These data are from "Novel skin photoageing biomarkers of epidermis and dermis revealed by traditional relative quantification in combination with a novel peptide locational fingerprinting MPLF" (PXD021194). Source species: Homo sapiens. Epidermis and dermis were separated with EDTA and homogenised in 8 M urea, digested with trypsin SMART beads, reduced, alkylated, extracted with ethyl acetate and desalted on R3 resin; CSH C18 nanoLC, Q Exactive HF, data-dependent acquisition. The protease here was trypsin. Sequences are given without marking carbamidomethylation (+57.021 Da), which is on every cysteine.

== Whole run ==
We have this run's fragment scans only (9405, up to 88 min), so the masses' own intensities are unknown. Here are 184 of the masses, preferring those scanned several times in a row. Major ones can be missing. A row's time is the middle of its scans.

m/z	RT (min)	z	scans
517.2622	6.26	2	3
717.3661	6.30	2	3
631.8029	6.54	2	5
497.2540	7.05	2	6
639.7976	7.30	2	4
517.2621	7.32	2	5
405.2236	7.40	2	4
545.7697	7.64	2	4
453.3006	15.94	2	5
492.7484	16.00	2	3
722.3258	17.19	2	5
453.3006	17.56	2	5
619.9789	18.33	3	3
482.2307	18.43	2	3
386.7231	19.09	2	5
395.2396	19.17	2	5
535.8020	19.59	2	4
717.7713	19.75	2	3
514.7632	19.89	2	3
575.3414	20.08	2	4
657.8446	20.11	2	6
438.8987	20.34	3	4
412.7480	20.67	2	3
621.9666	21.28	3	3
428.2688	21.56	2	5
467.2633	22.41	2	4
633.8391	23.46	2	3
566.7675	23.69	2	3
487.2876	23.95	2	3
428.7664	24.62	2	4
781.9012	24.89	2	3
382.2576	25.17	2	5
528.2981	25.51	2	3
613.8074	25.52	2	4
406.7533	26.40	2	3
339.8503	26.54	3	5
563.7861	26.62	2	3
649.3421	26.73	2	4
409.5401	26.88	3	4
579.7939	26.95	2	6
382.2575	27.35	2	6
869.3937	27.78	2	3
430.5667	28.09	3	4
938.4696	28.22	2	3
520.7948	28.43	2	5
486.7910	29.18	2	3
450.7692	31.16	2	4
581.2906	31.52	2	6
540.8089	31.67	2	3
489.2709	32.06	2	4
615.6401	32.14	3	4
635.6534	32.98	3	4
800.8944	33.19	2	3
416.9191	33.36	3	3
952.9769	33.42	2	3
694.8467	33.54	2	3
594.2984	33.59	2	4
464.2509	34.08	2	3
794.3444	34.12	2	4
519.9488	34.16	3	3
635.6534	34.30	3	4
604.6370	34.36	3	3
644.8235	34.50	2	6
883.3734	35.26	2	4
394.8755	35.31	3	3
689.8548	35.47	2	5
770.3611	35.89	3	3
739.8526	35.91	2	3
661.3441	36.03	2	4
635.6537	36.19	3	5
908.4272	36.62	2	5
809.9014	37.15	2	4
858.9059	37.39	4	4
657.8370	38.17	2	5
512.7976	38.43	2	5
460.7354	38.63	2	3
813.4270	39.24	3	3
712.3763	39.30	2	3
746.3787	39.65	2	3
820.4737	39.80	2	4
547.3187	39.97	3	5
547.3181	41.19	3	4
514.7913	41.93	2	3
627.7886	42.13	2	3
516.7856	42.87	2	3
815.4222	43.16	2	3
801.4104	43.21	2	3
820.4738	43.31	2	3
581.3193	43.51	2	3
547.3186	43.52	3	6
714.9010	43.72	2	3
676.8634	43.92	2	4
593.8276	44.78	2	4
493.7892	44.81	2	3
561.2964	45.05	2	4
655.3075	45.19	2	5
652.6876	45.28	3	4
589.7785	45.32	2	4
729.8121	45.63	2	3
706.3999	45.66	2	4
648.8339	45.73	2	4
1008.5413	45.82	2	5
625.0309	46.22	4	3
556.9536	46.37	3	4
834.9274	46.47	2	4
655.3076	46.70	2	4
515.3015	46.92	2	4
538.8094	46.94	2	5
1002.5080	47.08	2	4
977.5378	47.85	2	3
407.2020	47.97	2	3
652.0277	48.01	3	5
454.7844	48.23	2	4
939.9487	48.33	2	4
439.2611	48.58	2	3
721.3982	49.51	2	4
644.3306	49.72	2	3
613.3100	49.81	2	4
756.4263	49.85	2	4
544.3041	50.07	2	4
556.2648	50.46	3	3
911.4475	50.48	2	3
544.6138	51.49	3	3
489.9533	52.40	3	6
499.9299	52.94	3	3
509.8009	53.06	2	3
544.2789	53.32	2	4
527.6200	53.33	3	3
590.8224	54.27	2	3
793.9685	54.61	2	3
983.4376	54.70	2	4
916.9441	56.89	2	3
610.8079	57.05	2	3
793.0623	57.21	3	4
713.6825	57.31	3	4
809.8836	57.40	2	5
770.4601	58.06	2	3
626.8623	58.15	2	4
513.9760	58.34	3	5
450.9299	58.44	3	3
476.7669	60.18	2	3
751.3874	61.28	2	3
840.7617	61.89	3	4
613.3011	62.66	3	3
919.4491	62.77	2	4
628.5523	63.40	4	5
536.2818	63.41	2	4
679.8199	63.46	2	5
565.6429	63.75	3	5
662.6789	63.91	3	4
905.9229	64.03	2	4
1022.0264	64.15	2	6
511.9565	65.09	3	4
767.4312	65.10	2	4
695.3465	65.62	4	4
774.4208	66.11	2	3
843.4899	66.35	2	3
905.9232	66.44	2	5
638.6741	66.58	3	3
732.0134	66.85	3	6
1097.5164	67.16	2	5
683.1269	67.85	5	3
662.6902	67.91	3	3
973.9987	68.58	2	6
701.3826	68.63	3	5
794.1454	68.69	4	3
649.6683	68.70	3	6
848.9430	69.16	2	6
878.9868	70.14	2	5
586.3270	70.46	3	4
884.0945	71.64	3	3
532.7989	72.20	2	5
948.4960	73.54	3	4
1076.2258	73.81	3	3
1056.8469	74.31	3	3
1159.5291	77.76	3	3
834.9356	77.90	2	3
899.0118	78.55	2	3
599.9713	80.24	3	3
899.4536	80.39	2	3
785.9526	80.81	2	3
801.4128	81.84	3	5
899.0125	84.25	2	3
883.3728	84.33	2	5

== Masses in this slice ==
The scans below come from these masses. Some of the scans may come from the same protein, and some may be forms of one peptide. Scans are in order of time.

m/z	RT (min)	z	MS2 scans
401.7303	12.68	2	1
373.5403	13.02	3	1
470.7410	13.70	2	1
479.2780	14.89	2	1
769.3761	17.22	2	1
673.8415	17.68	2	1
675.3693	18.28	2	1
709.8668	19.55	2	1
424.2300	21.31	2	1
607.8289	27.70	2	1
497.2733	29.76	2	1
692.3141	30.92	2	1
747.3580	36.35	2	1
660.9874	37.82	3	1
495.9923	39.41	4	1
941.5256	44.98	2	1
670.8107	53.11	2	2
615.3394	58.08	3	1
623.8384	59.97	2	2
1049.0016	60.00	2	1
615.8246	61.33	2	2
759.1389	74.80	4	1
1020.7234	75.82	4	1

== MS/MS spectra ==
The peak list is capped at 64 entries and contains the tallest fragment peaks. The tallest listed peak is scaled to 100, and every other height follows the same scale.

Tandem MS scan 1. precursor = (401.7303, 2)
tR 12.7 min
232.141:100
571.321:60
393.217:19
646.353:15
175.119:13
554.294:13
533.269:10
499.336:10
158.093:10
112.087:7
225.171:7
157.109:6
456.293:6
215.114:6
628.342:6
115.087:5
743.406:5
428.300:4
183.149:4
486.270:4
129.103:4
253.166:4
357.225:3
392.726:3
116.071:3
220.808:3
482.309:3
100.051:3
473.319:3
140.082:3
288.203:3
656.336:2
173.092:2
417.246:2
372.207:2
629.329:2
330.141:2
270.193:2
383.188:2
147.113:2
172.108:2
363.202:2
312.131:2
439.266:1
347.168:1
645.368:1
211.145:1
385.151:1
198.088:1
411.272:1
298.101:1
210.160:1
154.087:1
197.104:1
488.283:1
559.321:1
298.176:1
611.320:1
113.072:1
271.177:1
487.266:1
Peak identities:
mz,ion
175.119,y1 +R
232.141,y2 +G
347.168,y3 +D
533.269,y5 +SV
646.353,y6 +L
270.193,b2 +RL
357.225,b3 +S
456.293,b4 +V
571.321,b5 +D
628.342,b6 +G
157.109,y1-H2O
158.093,y1-NH3
215.114,y2-NH3
330.141,y3-NH3
629.329,y6-NH3
253.166,b2-NH3
439.266,b4-NH3
554.294,b5-NH3
611.320,b6-NH3
428.300,a4
392.726,p-H2O++
393.217,p-NH3++
112.087,Imm-R-NH3
Candidate: RLSVDGR
Assignment confidence: confident
Protein: Fibulin-1 (FBLN1, P23142)

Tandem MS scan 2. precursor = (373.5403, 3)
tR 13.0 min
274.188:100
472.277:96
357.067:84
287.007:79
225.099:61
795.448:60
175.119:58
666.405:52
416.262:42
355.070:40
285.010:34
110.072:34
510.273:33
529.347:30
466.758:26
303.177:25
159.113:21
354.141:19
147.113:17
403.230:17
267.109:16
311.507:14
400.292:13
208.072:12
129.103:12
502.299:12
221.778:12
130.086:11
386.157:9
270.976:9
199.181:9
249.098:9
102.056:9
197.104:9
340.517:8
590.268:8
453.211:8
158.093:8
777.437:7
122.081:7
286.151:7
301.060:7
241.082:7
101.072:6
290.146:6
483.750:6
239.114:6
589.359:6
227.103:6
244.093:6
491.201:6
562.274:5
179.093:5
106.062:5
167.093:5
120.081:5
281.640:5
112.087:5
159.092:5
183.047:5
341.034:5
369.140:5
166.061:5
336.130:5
Peak identities:
mz,ion
175.119,y1 +R
303.177,y2 +Q
416.262,y3 +L
529.347,y4 +L
666.405,y5 +H
795.448,y6 +E
466.758,y7++ +H
311.507,y7+++
510.273,y8++ +S
340.517,y8+++
453.211,b4
590.268,b5 +H
158.093,y1-NH3
286.151,y2-NH3
777.437,y6-H2O
159.113,a2
562.274,a5
336.130,internal-SHE-H2O
354.141,internal-SHE
491.201,internal-SHEH
101.072,Imm-Q
102.056,Imm-E
110.072,Imm-H
112.087,Imm-R-NH3
Candidate: VSHEHLLQR
Assignment confidence: confident
Protein: Macrophage receptor MARCO (MARCO, Q9UEW3)

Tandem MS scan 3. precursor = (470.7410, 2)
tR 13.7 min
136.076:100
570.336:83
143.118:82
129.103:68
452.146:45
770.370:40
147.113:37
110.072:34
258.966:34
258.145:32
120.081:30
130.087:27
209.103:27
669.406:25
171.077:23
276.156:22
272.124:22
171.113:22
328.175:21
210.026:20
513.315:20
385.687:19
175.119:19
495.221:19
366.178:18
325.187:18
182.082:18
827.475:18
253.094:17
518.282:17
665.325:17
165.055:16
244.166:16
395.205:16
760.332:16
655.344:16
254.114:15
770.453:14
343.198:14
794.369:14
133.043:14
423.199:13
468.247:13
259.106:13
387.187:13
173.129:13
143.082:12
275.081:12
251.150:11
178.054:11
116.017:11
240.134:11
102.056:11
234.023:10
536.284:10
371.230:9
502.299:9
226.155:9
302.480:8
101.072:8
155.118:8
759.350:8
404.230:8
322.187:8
Peak identities:
mz,ion
147.113,y1 +K
276.156,y2 +E
518.282,y4 +LE
655.344,y5 +H
328.175,y5++
770.370,y6 +D
385.687,y6++
171.113,b2 +GL
423.199,b4 +DH
536.284,b5 +L
665.325,b6 +E
794.369,b7 +E
129.103,y1-H2O
130.087,y1-NH3
387.187,y3-H2O
143.118,a2
258.145,a3
395.205,a4
366.178,internal-LDH
495.221,internal-DHLE
102.056,Imm-E
110.072,Imm-H
Candidate: GLDHLEEK
Assignment confidence: confident
Protein: Perilipin-1 (PLIN1, O60240)

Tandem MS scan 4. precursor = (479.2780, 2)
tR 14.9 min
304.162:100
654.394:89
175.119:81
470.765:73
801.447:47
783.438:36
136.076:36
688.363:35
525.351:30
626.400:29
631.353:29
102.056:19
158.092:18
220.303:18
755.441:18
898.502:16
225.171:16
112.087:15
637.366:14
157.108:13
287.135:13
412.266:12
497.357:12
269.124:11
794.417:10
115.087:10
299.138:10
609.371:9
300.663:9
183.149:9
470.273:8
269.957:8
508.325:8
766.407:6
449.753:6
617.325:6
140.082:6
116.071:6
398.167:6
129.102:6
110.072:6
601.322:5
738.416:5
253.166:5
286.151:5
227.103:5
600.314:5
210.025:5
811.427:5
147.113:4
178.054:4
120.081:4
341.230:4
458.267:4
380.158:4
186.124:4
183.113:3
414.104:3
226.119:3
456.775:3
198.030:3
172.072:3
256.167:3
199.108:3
Peak identities:
mz,ion
175.119,y1 +R
304.162,y2 +E
617.325,y5 +ALE
688.363,y6 +A
801.447,y7 +L
341.230,b3 +RLA
412.266,b4 +A
525.351,b5 +L
654.394,b6 +E
783.438,b7 +E
157.108,y1-H2O
158.092,y1-NH3
286.151,y2-H2O
287.135,y2-NH3
253.166,b2-NH3
508.325,b5-NH3
637.366,b6-NH3
766.407,b7-NH3
497.357,a5
626.400,a6
755.441,a7
470.273,p-H2O++
470.765,p-NH3++
256.167,internal-LAA
102.056,Imm-E
112.087,Imm-R-NH3
Candidate: RLAALEER
Assignment confidence: confident
Protein: Olfactomedin-like protein 3 (OLFML3, Q9NRN5)

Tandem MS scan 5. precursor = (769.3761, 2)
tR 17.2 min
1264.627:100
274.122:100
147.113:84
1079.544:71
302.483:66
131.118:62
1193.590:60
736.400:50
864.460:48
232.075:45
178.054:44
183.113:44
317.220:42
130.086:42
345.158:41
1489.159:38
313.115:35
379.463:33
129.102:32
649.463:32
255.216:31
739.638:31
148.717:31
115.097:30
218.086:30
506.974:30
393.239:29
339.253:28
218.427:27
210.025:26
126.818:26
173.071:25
Peak identities:
mz,ion
147.113,y1 +K
317.220,y3 +AV
736.400,y6 +YQQ
864.460,y7 +Q
1079.544,y9 +SQ
1193.590,y10 +N
1264.627,y11 +A
274.122,b2 +IC
345.158,b3 +A
129.102,y1-H2O
130.086,y1-NH3
232.075,internal-CA
Candidate: ICANSQQYQQAVK
Assignment confidence: confident
Protein: Periplakin (PPL, O60437)

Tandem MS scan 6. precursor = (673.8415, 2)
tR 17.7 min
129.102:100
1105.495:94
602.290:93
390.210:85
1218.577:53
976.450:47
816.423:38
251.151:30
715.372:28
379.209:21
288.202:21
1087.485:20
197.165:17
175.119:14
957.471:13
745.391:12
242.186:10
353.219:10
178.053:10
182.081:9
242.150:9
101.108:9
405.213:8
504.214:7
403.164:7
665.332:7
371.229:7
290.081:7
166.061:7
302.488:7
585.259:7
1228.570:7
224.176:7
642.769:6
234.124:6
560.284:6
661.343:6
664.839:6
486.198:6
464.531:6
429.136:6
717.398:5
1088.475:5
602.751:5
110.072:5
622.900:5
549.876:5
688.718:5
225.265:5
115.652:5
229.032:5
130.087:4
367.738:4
Peak identities:
mz,ion
175.119,y1 +R
390.210,y4 +GTG
602.290,y6 +PD
715.372,y7 +L
816.423,y8 +T
976.450,y9 +C
1105.495,y10 +E
1218.577,y11 +L
242.186,b2 +KL
371.229,b3 +E
745.391,b6 +CTL
957.471,b8 +PD
585.259,y6-NH3
1087.485,y10-H2O
1088.475,y10-NH3
224.176,b2-H2O
353.219,b3-H2O
101.108,a1
717.398,a6
664.839,p-H2O++
665.332,p-NH3++
290.081,internal-EC
403.164,internal-LEC
504.214,internal-LECT
Candidate: KLECTLPDGTGR
Assignment confidence: confident
Protein: Nidogen-2 (NID2, Q14112)

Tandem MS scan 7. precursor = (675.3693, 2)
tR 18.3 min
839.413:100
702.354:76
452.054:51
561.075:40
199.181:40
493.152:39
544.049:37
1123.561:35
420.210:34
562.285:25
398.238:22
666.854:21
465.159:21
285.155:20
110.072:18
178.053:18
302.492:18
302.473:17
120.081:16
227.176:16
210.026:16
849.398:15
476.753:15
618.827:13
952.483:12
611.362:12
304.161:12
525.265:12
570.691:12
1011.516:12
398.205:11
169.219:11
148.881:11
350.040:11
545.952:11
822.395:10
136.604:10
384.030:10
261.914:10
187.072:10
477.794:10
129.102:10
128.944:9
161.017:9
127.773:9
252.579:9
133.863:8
Peak identities:
mz,ion
702.354,y7
839.413,y8 +H
420.210,y8++
476.753,y9++ +I
1123.561,y11 +GN
562.285,y11++
618.827,y12++ +I
227.176,b2 +LI
398.238,b4 +GN
525.265,y10-NH3++
199.181,a2
666.854,p-NH3++
285.155,internal-IGN
110.072,Imm-H
Candidate: LIGNIHGNEVAGR
Assignment confidence: probable
Protein: Carboxypeptidase Z (CPZ, Q66K79)

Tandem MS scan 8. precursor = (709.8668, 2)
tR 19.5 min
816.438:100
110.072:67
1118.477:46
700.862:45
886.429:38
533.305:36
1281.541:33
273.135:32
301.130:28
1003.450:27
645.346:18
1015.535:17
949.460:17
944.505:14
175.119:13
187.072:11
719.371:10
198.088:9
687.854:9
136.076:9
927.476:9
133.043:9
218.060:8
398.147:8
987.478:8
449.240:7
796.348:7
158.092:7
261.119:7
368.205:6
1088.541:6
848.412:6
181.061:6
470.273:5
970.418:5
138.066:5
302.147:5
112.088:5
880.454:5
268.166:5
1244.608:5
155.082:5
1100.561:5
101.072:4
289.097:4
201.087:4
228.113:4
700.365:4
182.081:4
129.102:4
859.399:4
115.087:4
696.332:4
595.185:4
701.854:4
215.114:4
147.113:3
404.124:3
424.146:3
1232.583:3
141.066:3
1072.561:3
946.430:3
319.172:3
Peak identities:
mz,ion
175.119,y1 +R
319.172,y3 +SG
533.305,y5 +TI
719.371,y7 +AD
848.412,y8 +E
949.460,y9 +T
645.346,y12++ +ALR
201.087,b2 +EA
470.273,b4 +LR
700.365,b6 +TE
886.429,b8 +AD
987.478,b9 +T
1100.561,b10 +I
1244.608,b12 +SG
158.092,y1-NH3
215.114,y2-NH3
302.147,y3-NH3
1088.541,y10-NH3
1072.561,a10
700.862,p-H2O++
112.088,Imm-R-NH3
Candidate: EALRTEADTISGR
Assignment confidence: confident
Protein: Olfactomedin-like protein 3 (OLFML3, Q9NRN5)
Looks chimeric with: HYDGSYSTFGER, 2+, precursor 709.80. Ions: b2 301.130, y6 696.332, y7 859.399, y8 946.430, y9 1003.450, y10 1118.477, y11 1281.541

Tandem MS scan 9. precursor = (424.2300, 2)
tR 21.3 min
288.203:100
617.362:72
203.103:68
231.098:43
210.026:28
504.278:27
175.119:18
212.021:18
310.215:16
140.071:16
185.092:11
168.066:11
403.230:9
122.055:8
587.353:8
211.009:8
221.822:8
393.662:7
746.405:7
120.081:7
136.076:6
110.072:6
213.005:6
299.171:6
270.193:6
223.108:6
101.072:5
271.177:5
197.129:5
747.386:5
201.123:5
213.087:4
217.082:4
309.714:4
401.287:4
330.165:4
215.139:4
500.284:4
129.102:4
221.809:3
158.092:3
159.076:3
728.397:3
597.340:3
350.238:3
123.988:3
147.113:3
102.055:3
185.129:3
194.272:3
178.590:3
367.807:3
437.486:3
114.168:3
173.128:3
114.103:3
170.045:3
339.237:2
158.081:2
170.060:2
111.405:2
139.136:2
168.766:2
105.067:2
Peak identities:
mz,ion
175.119,y1 +R
288.203,y2 +L
403.230,y3 +D
504.278,y4 +T
617.362,y5 +I
746.405,y6 +E
231.098,b2 +TE
158.092,y1-NH3
270.193,y2-H2O
271.177,y2-NH3
728.397,y6-H2O
213.087,b2-H2O
203.103,a2
197.129,internal-IT-H2O
215.139,internal-IT
217.082,internal-TD
330.165,internal-ITD
102.055,Imm-E
Candidate: TEITDLR
Assignment confidence: confident
Protein: Keratin, type I cytoskeletal 15 (KRT15, P19012) (or a close relative)

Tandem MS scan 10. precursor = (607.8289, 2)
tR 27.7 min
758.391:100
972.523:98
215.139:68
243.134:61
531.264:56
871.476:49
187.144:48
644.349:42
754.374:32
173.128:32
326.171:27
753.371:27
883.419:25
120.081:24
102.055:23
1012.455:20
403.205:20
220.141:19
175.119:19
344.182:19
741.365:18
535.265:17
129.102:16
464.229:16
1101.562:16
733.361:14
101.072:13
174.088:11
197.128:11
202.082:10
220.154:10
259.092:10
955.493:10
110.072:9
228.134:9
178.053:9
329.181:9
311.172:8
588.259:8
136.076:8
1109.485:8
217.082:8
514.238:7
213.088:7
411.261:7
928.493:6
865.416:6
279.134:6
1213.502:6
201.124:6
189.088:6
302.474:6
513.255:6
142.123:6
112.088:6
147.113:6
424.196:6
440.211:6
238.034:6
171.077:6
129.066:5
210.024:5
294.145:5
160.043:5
Peak identities:
mz,ion
175.119,y1 +R
403.205,y3 +NN
531.264,y4 +Q
644.349,y5 +L
758.391,y6 +N
871.476,y7 +L
972.523,y8 +T
1101.562,y9 +E
243.134,b2 +LE
344.182,b3 +T
513.255,y4-H2O
514.238,y4-NH3
741.365,y6-NH3
955.493,y8-NH3
326.171,b3-H2O
215.139,a2
228.134,internal-LN
311.172,internal-TLN-H2O
329.181,internal-TLN
101.072,Imm-Q
102.055,Imm-E
112.088,Imm-R-NH3
Candidate: LETLNLQNNR
Assignment confidence: confident
Protein: Podocan (PODN, Q7Z5L7)

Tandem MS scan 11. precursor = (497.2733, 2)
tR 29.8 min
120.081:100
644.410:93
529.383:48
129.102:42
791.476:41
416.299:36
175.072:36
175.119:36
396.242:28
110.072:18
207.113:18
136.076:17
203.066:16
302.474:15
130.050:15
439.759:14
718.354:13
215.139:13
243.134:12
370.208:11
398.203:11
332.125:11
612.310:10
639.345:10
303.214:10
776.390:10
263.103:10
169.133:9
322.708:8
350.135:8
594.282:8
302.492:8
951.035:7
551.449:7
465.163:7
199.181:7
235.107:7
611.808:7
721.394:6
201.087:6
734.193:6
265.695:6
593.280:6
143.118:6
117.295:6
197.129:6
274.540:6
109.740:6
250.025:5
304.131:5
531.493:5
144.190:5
Peak identities:
mz,ion
175.119,y1 +R
303.214,y2 +K
416.299,y3 +I
529.383,y4 +I
644.410,y5 +D
322.708,y5++
791.476,y6 +F
396.242,y6++
439.759,y7++ +S
203.066,b2 +DS
350.135,b3 +F
465.163,b4 +D
332.125,b3-H2O
175.072,a2
207.113,internal-SF-CO
235.107,internal-SF
263.103,internal-FD
120.081,Imm-F
Candidate: DSFDIIKR
Assignment confidence: confident
Protein: Fibulin-1 (FBLN1, P23142)

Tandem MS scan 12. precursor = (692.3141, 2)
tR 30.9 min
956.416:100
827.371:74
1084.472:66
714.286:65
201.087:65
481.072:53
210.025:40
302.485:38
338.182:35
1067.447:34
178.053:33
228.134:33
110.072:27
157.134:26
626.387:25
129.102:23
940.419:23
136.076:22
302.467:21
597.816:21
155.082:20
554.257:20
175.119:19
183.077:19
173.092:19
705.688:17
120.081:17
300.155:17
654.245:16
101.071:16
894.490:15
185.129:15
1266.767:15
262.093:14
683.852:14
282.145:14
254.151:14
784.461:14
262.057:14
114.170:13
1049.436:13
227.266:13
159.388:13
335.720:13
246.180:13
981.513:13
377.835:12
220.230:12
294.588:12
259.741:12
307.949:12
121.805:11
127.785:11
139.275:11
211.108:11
Peak identities:
mz,ion
175.119,y1 +R
338.182,y2 +Y
554.257,y4 +SE
714.286,y5 +C
827.371,y6 +L
956.416,y7 +E
1084.472,y8 +Q
201.087,b2 +EA
300.155,b3 +V
1067.447,y8-NH3
183.077,b2-H2O
282.145,b3-H2O
173.092,a2
228.134,internal-VQ
101.071,Imm-Q
136.076,Imm-Y
Candidate: EAVQELCSEYR
Assignment confidence: confident
Protein: Serine protease inhibitor Kazal-type 5 (SPINK5, Q9NQ38)

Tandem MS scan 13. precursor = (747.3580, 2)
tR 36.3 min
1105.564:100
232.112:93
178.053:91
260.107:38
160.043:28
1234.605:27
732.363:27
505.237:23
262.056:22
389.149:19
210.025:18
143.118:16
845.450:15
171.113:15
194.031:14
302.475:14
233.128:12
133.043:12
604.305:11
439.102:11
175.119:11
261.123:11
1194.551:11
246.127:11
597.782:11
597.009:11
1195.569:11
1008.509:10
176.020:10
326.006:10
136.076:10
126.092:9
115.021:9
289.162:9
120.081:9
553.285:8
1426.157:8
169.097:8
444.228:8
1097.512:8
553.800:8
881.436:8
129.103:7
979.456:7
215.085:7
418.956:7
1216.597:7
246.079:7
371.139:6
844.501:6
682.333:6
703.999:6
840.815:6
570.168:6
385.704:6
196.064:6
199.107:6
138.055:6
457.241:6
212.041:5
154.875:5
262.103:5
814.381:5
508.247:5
Peak identities:
mz,ion
175.119,y1 +R
289.162,y2 +N
505.237,y4 +SE
604.305,y5 +V
732.363,y6 +Q
845.450,y7 +I
1008.509,y8 +Y
1105.564,y9 +P
553.285,y9++
1234.605,y10 +E
260.107,b2 +CV
389.149,b3 +E
1216.597,y10-H2O
371.139,b3-H2O
133.043,a1
232.112,a2
233.128,internal-PY-CO
261.123,internal-PY
136.076,Imm-Y
Candidate: CVEPYIQVSENR
Assignment confidence: confident
Protein: EGF-containing fibulin-like extracellular matrix protein 2 (EFEMP2, O95967)

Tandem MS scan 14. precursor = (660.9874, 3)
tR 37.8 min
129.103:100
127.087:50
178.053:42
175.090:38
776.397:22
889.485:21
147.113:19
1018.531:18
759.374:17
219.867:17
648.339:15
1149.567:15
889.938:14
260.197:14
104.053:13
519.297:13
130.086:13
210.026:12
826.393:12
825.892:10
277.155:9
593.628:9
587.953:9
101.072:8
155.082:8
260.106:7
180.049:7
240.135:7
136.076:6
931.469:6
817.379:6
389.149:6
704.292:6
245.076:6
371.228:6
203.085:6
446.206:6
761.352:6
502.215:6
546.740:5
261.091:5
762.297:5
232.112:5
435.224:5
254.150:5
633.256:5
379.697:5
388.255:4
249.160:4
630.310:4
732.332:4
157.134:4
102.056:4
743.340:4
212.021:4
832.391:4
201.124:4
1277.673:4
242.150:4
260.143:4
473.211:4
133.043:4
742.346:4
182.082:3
Peak identities:
mz,ion
147.113,y1 +K
260.197,y2 +L
388.255,y3 +Q
519.297,y4 +M
648.339,y5 +E
776.397,y6 +Q
889.485,y7 +L
1018.531,y8 +E
1149.567,y9 +M
825.892,y13++
889.938,y14++ +K
593.628,y14+++
203.085,b2 +AM
446.206,b4 +KD
704.292,b6 +EE
832.391,b7 +K
546.740,b9++ +ME
129.103,y1-H2O
130.086,y1-NH3
371.228,y3-NH3
759.374,y6-NH3
379.697,y6-H2O++
817.379,y13-NH3++
473.211,b8-H2O++
175.090,a2
232.112,internal-MQ-CO
242.150,internal-LQ
245.076,internal-DE
260.106,internal-MQ
260.143,internal-MK
261.091,internal-ME
389.149,internal-QEM
502.215,internal-KDEE
101.072,Imm-Q
102.056,Imm-E
104.053,Imm-M
826.393,y13++ isotope
Candidate: AMKDEEKMELQEMQLK
Assignment confidence: possible
Other possibilities: AMKDEEKMEIQEMQLK [possible]
Mass alone cannot separate the I and L versions.
Protein: Tropomyosin beta chain (TPM2, P07951) (or a close relative)

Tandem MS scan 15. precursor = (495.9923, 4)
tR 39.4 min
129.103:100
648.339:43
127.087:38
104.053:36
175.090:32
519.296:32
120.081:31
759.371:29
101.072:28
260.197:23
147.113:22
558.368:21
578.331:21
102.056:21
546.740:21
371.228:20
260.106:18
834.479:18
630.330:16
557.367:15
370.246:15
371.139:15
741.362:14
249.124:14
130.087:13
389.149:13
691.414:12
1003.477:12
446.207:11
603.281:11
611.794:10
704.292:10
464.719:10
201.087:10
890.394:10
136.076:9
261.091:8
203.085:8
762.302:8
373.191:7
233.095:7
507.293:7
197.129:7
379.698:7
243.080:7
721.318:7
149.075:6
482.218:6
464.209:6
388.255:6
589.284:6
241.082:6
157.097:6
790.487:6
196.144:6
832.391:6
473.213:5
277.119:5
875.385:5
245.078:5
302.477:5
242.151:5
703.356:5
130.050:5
Peak identities:
mz,ion
147.113,y1 +K
260.197,y2 +L
388.255,y3 +Q
519.296,y4 +M
648.339,y5 +E
203.085,b2 +AM
446.207,b4 +KD
704.292,b6 +EE
832.391,b7 +K
482.218,b8++ +M
546.740,b9++ +E
603.281,b10++ +L
129.103,y1-H2O
130.087,y1-NH3
370.246,y3-H2O
371.228,y3-NH3
630.330,y5-H2O
759.371,y6-NH3
379.698,y6-H2O++
473.213,b8-H2O++
175.090,a2
371.139,internal-QEM-H2O
373.191,internal-MQL
389.149,internal-QEM
101.072,Imm-Q
102.056,Imm-E
104.053,Imm-M
Candidate: AMKDEEKMELQEMQLK
Assignment confidence: possible
Other possibilities: AMKDEEKMEIQEMQLK [possible]
Mass alone cannot separate the I and L versions.
Protein: Tropomyosin beta chain (TPM2, P07951) (or a close relative)

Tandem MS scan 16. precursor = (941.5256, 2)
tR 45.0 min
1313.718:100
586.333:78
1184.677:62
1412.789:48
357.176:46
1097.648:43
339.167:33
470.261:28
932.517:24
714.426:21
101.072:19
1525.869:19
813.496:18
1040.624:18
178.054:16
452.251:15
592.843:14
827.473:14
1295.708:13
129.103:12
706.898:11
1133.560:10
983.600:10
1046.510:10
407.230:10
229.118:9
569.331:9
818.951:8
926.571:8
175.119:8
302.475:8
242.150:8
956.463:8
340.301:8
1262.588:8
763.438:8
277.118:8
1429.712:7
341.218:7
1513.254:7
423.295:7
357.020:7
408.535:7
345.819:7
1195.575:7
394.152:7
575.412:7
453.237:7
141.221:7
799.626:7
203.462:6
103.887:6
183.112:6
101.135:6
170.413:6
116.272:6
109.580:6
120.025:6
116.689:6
Peak identities:
mz,ion
175.119,y1 +R
1313.718,y12
1412.789,y13 +V
706.898,y13++
1525.869,y14 +I
763.438,y14++
357.176,b4
470.261,b5 +I
569.331,b6 +V
1295.708,y12-H2O
339.167,b4-H2O
452.251,b5-H2O
932.517,p-H2O++
Candidate: GTTPIVTWLLTEIPAGGR
Assignment confidence: possible
Protein: Xaa-Pro aminopeptidase 2 (XPNPEP2, O43895), if the peptide is right

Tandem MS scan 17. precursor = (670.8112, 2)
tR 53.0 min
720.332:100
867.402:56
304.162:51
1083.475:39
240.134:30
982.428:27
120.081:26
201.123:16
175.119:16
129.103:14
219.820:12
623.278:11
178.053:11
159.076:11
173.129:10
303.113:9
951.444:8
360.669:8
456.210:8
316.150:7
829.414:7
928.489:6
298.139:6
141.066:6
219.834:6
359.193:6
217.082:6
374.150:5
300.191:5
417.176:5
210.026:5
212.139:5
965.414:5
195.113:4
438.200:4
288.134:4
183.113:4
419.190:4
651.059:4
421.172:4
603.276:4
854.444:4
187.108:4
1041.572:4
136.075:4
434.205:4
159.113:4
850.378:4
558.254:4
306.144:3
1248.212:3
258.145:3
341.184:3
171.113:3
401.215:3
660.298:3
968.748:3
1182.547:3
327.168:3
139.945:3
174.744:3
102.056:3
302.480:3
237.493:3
Peak identities:
mz,ion
175.119,y1 +R
304.162,y2 +E
419.190,y3 +D
623.278,y5 +GF
720.332,y6 +P
360.669,y6++
867.402,y7 +F
434.205,y7++
982.428,y8 +D
1083.475,y9 +T
1182.547,y10 +V
159.076,b2 +GT
258.145,b3 +V
359.193,b4 +T
850.378,y7-NH3
141.066,b2-H2O
240.134,b3-H2O
341.184,b4-H2O
456.210,b5-H2O
603.276,b6-H2O
173.129,internal-TV-CO
183.113,internal-TV-H2O
201.123,internal-TV
217.082,internal-TD
298.139,internal-VTD-H2O
316.150,internal-VTD
417.176,internal-DFPG
102.056,Imm-E
120.081,Imm-F
Candidate: GTVTDFPGFDER
Assignment confidence: confident
Protein: Annexin A5 (ANXA5, P08758)

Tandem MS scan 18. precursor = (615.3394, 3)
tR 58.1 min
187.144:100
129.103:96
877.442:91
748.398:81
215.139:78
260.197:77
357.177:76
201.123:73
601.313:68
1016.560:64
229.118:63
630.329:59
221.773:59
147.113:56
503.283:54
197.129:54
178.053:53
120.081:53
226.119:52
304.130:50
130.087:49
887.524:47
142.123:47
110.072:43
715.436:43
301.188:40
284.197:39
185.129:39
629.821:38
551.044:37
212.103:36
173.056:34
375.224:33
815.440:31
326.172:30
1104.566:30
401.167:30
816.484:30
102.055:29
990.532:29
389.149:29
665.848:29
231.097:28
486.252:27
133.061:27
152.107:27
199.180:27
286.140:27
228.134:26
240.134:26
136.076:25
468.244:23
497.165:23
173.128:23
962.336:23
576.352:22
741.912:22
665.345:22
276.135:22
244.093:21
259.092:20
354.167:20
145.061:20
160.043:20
Peak identities:
mz,ion
147.113,y1 +K
260.197,y2 +L
375.224,y3 +D
503.283,y4 +Q
715.436,y6 +VI
816.484,y7 +T
887.524,y8 +A
1016.560,y9 +E
815.440,y14++
215.139,b2 +LT
129.103,y1-H2O
130.087,y1-NH3
486.252,y4-NH3
741.912,y13-H2O++
197.129,b2-H2O
326.172,b3-H2O
187.144,a2
357.177,internal-ELN
102.055,Imm-E
Candidate: LTEELNKEATVIQDLK
Assignment confidence: confident
Protein: Early endosome antigen 1 (EEA1, Q15075)
Looks chimeric with: GDLDIAGPNLEGDFKGPK, 3+, precursor 614.98. Ions: b2 173.056, b3 286.140, y3 301.188, b4 401.167, y5 576.352, y7 748.398, y8 877.442, y9 990.532, y10 1104.566

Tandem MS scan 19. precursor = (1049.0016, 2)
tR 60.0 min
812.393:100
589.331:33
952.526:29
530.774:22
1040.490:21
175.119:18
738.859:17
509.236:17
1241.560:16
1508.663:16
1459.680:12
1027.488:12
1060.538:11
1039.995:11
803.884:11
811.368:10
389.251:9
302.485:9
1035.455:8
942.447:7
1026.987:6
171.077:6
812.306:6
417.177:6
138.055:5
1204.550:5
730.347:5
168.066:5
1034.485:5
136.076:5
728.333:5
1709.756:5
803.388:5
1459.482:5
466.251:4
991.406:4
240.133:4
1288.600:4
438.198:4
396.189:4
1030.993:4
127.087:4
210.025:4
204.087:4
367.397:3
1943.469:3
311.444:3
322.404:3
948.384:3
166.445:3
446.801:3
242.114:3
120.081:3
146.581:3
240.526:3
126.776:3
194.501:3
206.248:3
Compared with scan 17, this peptide measures about 756.38 Da heavier. Shared peaks include scan 17's y1. Shifted by that mass, divided by the ion's charge: that scan's y2 to 1060.538 (y9 here), y6++ to 738.859 (y13++ here), y7++ to 812.393 (y14++ here).
Peak identities:
mz,ion
175.119,y1 +R
389.251,y3 +TL
589.331,y5 +AE
1060.538,y9
530.774,y9++
738.859,y13++
812.393,y14++ +F
1508.663,b14
1459.680,y13-NH3
730.347,y13-NH3++
803.388,y14-H2O++
803.884,y14-NH3++
240.133,b3-H2O
1039.995,p-H2O++
1040.490,p-NH3++
417.177,internal-DFPG
120.081,Imm-F
Candidate: GTVTDFPGFDERADAETLR
Assignment confidence: probable
Protein: Annexin A5 (ANXA5, P08758)

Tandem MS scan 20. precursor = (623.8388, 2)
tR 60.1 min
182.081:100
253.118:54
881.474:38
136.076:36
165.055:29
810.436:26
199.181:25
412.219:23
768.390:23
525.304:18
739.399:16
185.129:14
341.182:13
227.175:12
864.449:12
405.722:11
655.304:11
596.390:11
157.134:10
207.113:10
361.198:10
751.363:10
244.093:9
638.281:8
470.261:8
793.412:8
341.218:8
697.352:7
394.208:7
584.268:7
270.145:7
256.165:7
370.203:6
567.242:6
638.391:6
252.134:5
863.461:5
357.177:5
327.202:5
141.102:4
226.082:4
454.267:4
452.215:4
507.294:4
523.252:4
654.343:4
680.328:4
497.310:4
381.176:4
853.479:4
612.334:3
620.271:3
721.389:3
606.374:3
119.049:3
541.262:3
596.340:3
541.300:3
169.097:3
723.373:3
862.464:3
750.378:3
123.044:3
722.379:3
Peak identities:
mz,ion
370.203,b4
612.334,b6 +EI
Candidate: LQAGEIVEM(ox)IK
Assignment confidence: possible
Protein: Isoform 5 of SH3 domain-containing protein 21 (SH3D21, A4FU49-6), if the peptide is right

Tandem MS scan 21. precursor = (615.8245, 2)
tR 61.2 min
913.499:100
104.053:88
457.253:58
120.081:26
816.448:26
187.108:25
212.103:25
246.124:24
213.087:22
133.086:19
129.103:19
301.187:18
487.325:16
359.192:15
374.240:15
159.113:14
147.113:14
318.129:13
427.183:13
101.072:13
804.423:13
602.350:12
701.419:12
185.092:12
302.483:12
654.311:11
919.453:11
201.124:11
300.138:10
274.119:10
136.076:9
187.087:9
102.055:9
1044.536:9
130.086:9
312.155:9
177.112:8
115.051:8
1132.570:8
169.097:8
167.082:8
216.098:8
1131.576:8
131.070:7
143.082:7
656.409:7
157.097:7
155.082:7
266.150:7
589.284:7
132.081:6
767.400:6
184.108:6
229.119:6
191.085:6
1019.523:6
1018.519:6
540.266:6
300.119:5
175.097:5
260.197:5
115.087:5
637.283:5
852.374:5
Peak identities:
mz,ion
147.113,y1 +K
260.197,y2 +L
374.240,y3 +N
487.325,y4 +L
602.350,y5 +D
701.419,y6 +V
816.448,y7 +D
913.499,y8 +P
457.253,y8++
1044.536,y9 +M
1131.576,y10 +S
187.108,b2 +VS
129.103,y1-H2O
130.086,y1-NH3
169.097,b2-H2O
300.138,b3-H2O
159.113,a2
185.092,internal-PD-CO
201.124,internal-DL-CO
213.087,internal-PD
229.119,internal-DL
312.155,internal-PDV
427.183,internal-PDVD
540.266,internal-PDVDL
654.311,internal-PDVDLN
104.053,Imm-M
1132.570,y10 isotope
Candidate: VSMPDVDLNLK
Assignment confidence: confident
Protein: Neuroblast differentiation-associated protein AHNAK (AHNAK, Q09666)

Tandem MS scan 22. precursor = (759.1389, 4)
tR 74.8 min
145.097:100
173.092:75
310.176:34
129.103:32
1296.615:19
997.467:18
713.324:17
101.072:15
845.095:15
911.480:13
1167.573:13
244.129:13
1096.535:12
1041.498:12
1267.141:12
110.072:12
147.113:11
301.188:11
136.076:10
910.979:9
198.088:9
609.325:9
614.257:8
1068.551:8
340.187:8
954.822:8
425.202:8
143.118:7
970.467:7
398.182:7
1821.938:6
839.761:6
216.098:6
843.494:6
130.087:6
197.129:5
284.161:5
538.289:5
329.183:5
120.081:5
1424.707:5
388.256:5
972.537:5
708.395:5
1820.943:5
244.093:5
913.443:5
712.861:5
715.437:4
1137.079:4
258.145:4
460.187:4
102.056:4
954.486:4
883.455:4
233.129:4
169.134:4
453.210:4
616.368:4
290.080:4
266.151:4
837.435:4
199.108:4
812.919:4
Peak identities:
mz,ion
147.113,y1 +K
310.176,y2 +Y
425.202,y3 +D
538.289,y4 +L
609.325,y5 +A
708.395,y6 +V
837.435,y7 +E
997.467,y8 +C
1096.535,y9 +V
1167.573,y10 +A
1296.615,y11 +E
1424.707,y12 +K
712.861,y12++
812.919,y14++ +SL
1820.943,y16 +PV
910.979,y16++
1068.551,y19++ +SEV
1137.079,y20++ +H
1267.141,y22++ +PY
845.095,y22+++
954.486,y26+++
173.092,b2 +TA
244.129,b3 +A
129.103,y1-H2O
130.087,y1-NH3
145.097,a2
169.134,internal-VP-CO
197.129,internal-VP
198.088,internal-ASG-H2O
216.098,internal-ASG
258.145,internal-KE
266.151,internal-PVS-H2O
284.161,internal-PVS
290.080,internal-CE
329.183,internal-KEA
398.182,internal-PYH
453.210,internal-HSEV
460.187,internal-EAVC
614.257,internal-PYHSE
713.324,internal-PYHSEV
102.056,Imm-E
110.072,Imm-H
136.076,Imm-Y
911.480,y16++ isotope
954.822,y26+++ isotope
1821.938,y16 isotope
Candidate: TAASGIPYHSEVPVSLKEAVCEVALDYK
Assignment confidence: confident
Protein: Spectrin beta chain, non-erythrocytic 1 (SPTBN1, Q01082)

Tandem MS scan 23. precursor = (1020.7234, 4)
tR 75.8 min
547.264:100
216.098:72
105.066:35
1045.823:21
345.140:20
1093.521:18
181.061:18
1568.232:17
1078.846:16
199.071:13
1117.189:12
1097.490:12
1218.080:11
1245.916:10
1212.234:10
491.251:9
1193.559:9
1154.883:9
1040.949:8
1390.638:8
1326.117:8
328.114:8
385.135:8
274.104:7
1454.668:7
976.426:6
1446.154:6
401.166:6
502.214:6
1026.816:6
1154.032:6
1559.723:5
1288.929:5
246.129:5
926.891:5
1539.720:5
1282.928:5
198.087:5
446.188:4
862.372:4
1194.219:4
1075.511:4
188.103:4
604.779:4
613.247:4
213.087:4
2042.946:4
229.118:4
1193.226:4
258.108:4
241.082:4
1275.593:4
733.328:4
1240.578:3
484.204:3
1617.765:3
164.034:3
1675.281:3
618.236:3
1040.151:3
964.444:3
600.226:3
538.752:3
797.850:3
Peak identities:
mz,ion
491.251,y3 +RCR
246.129,y3++
1093.521,y8
547.264,y8++
604.779,y9++ +D
733.328,y11++ +QE
797.850,y12++ +E
862.372,y13++ +E
926.891,y14++ +E
976.426,y15++ +V
1040.949,y16++ +E
1097.490,y17++ +I
1154.032,y18++ +I
1218.080,y19++ +K
1275.593,y20++ +D
1326.117,y21++ +T
1390.638,y22++ +E
1454.668,y23++ +Q
1539.720,y25++ +GL
1026.816,y25+++
1568.232,y26++ +G
1045.823,y26+++
1617.765,y27++ +V
1078.846,y27+++
1675.281,y28++ +D
1117.189,y28+++
1154.883,y29+++ +L
1193.226,y30+++ +D
1212.234,y31+++ +G
1245.916,y32+++ +T
1288.929,y33+++ +E
216.098,b2 +SQ
345.140,b3 +E
446.188,b4 +T
618.236,b6 +GD
1075.511,y8-H2O
538.752,y8-NH3++
1446.154,y23-NH3++
1559.723,y26-NH3++
198.087,b2-H2O
199.071,b2-NH3
328.114,b3-NH3
600.226,b6-H2O
188.103,a2
213.087,internal-DP
229.118,internal-DL
258.108,internal-QE
274.104,internal-TGD
401.166,internal-GDLD
1193.559,y30+++ isotope
Candidate: SQETGDLDVGGLQETDKIIEVEEEQEDPYLNDRCR
Assignment confidence: confident
Protein: Fibulin-1 (FBLN1, P23142)

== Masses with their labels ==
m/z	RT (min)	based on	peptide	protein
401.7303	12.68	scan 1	RLSVDGR	FBLN1
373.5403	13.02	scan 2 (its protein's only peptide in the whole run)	VSHEHLLQR	MARCO (rests on one peptide)
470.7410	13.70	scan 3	GLDHLEEK	PLIN1
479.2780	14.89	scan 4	RLAALEER	OLFML3
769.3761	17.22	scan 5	ICANSQQYQQAVK	PPL
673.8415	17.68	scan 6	KLECTLPDGTGR	NID2
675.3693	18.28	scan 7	LIGNIHGNEVAGR	CPZ
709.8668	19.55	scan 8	EALRTEADTISGR	OLFML3
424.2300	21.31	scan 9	TEITDLR	KRT15 (or a close relative)
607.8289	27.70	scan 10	LETLNLQNNR	PODN
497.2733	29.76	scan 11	DSFDIIKR	FBLN1
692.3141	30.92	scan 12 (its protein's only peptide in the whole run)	EAVQELCSEYR	SPINK5 (rests on one peptide)
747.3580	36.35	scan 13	CVEPYIQVSENR	EFEMP2
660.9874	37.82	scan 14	AMKDEEKMELQEMQLK (I or L uncertain)	TPM2 (or a close relative)
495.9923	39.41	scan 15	AMKDEEKMELQEMQLK (I or L uncertain)	TPM2 (or a close relative)
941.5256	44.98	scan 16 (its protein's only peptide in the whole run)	GTTPIVTWLLTEIPAGGR (uncertain)	XPNPEP2, if the peptide is right (rests on one peptide)
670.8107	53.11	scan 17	GTVTDFPGFDER	ANXA5
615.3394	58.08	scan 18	LTEELNKEATVIQDLK	EEA1
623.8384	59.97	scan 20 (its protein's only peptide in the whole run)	LQAGEIVEM(ox)IK (only a guess)	SH3D21, if the peptide is right (rests on one peptide)
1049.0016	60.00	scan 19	GTVTDFPGFDERADAETLR	ANXA5
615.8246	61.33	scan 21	VSMPDVDLNLK	AHNAK
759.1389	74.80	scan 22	TAASGIPYHSEVPVSLKEAVCEVALDYK	SPTBN1
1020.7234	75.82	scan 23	SQETGDLDVGGLQETDKIIEVEEEQEDPYLNDRCR	FBLN1

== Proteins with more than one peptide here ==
- Scans 1, 11 and 23: 3 peptides of Fibulin-1 (FBLN1, P23142). These scans cover residues 147-181, 431-437 and 643-650 of its 703 residues.
- Scans 4 and 8: 2 peptides of Olfactomedin-like protein 3 (OLFML3, Q9NRN5). These scans cover residues 33-40 and 74-86 of its 406 residues.
- Scans 17 and 19: 2 peptides of Annexin A5 (ANXA5, P08758). These scans cover residues 7-25 of its 320 residues.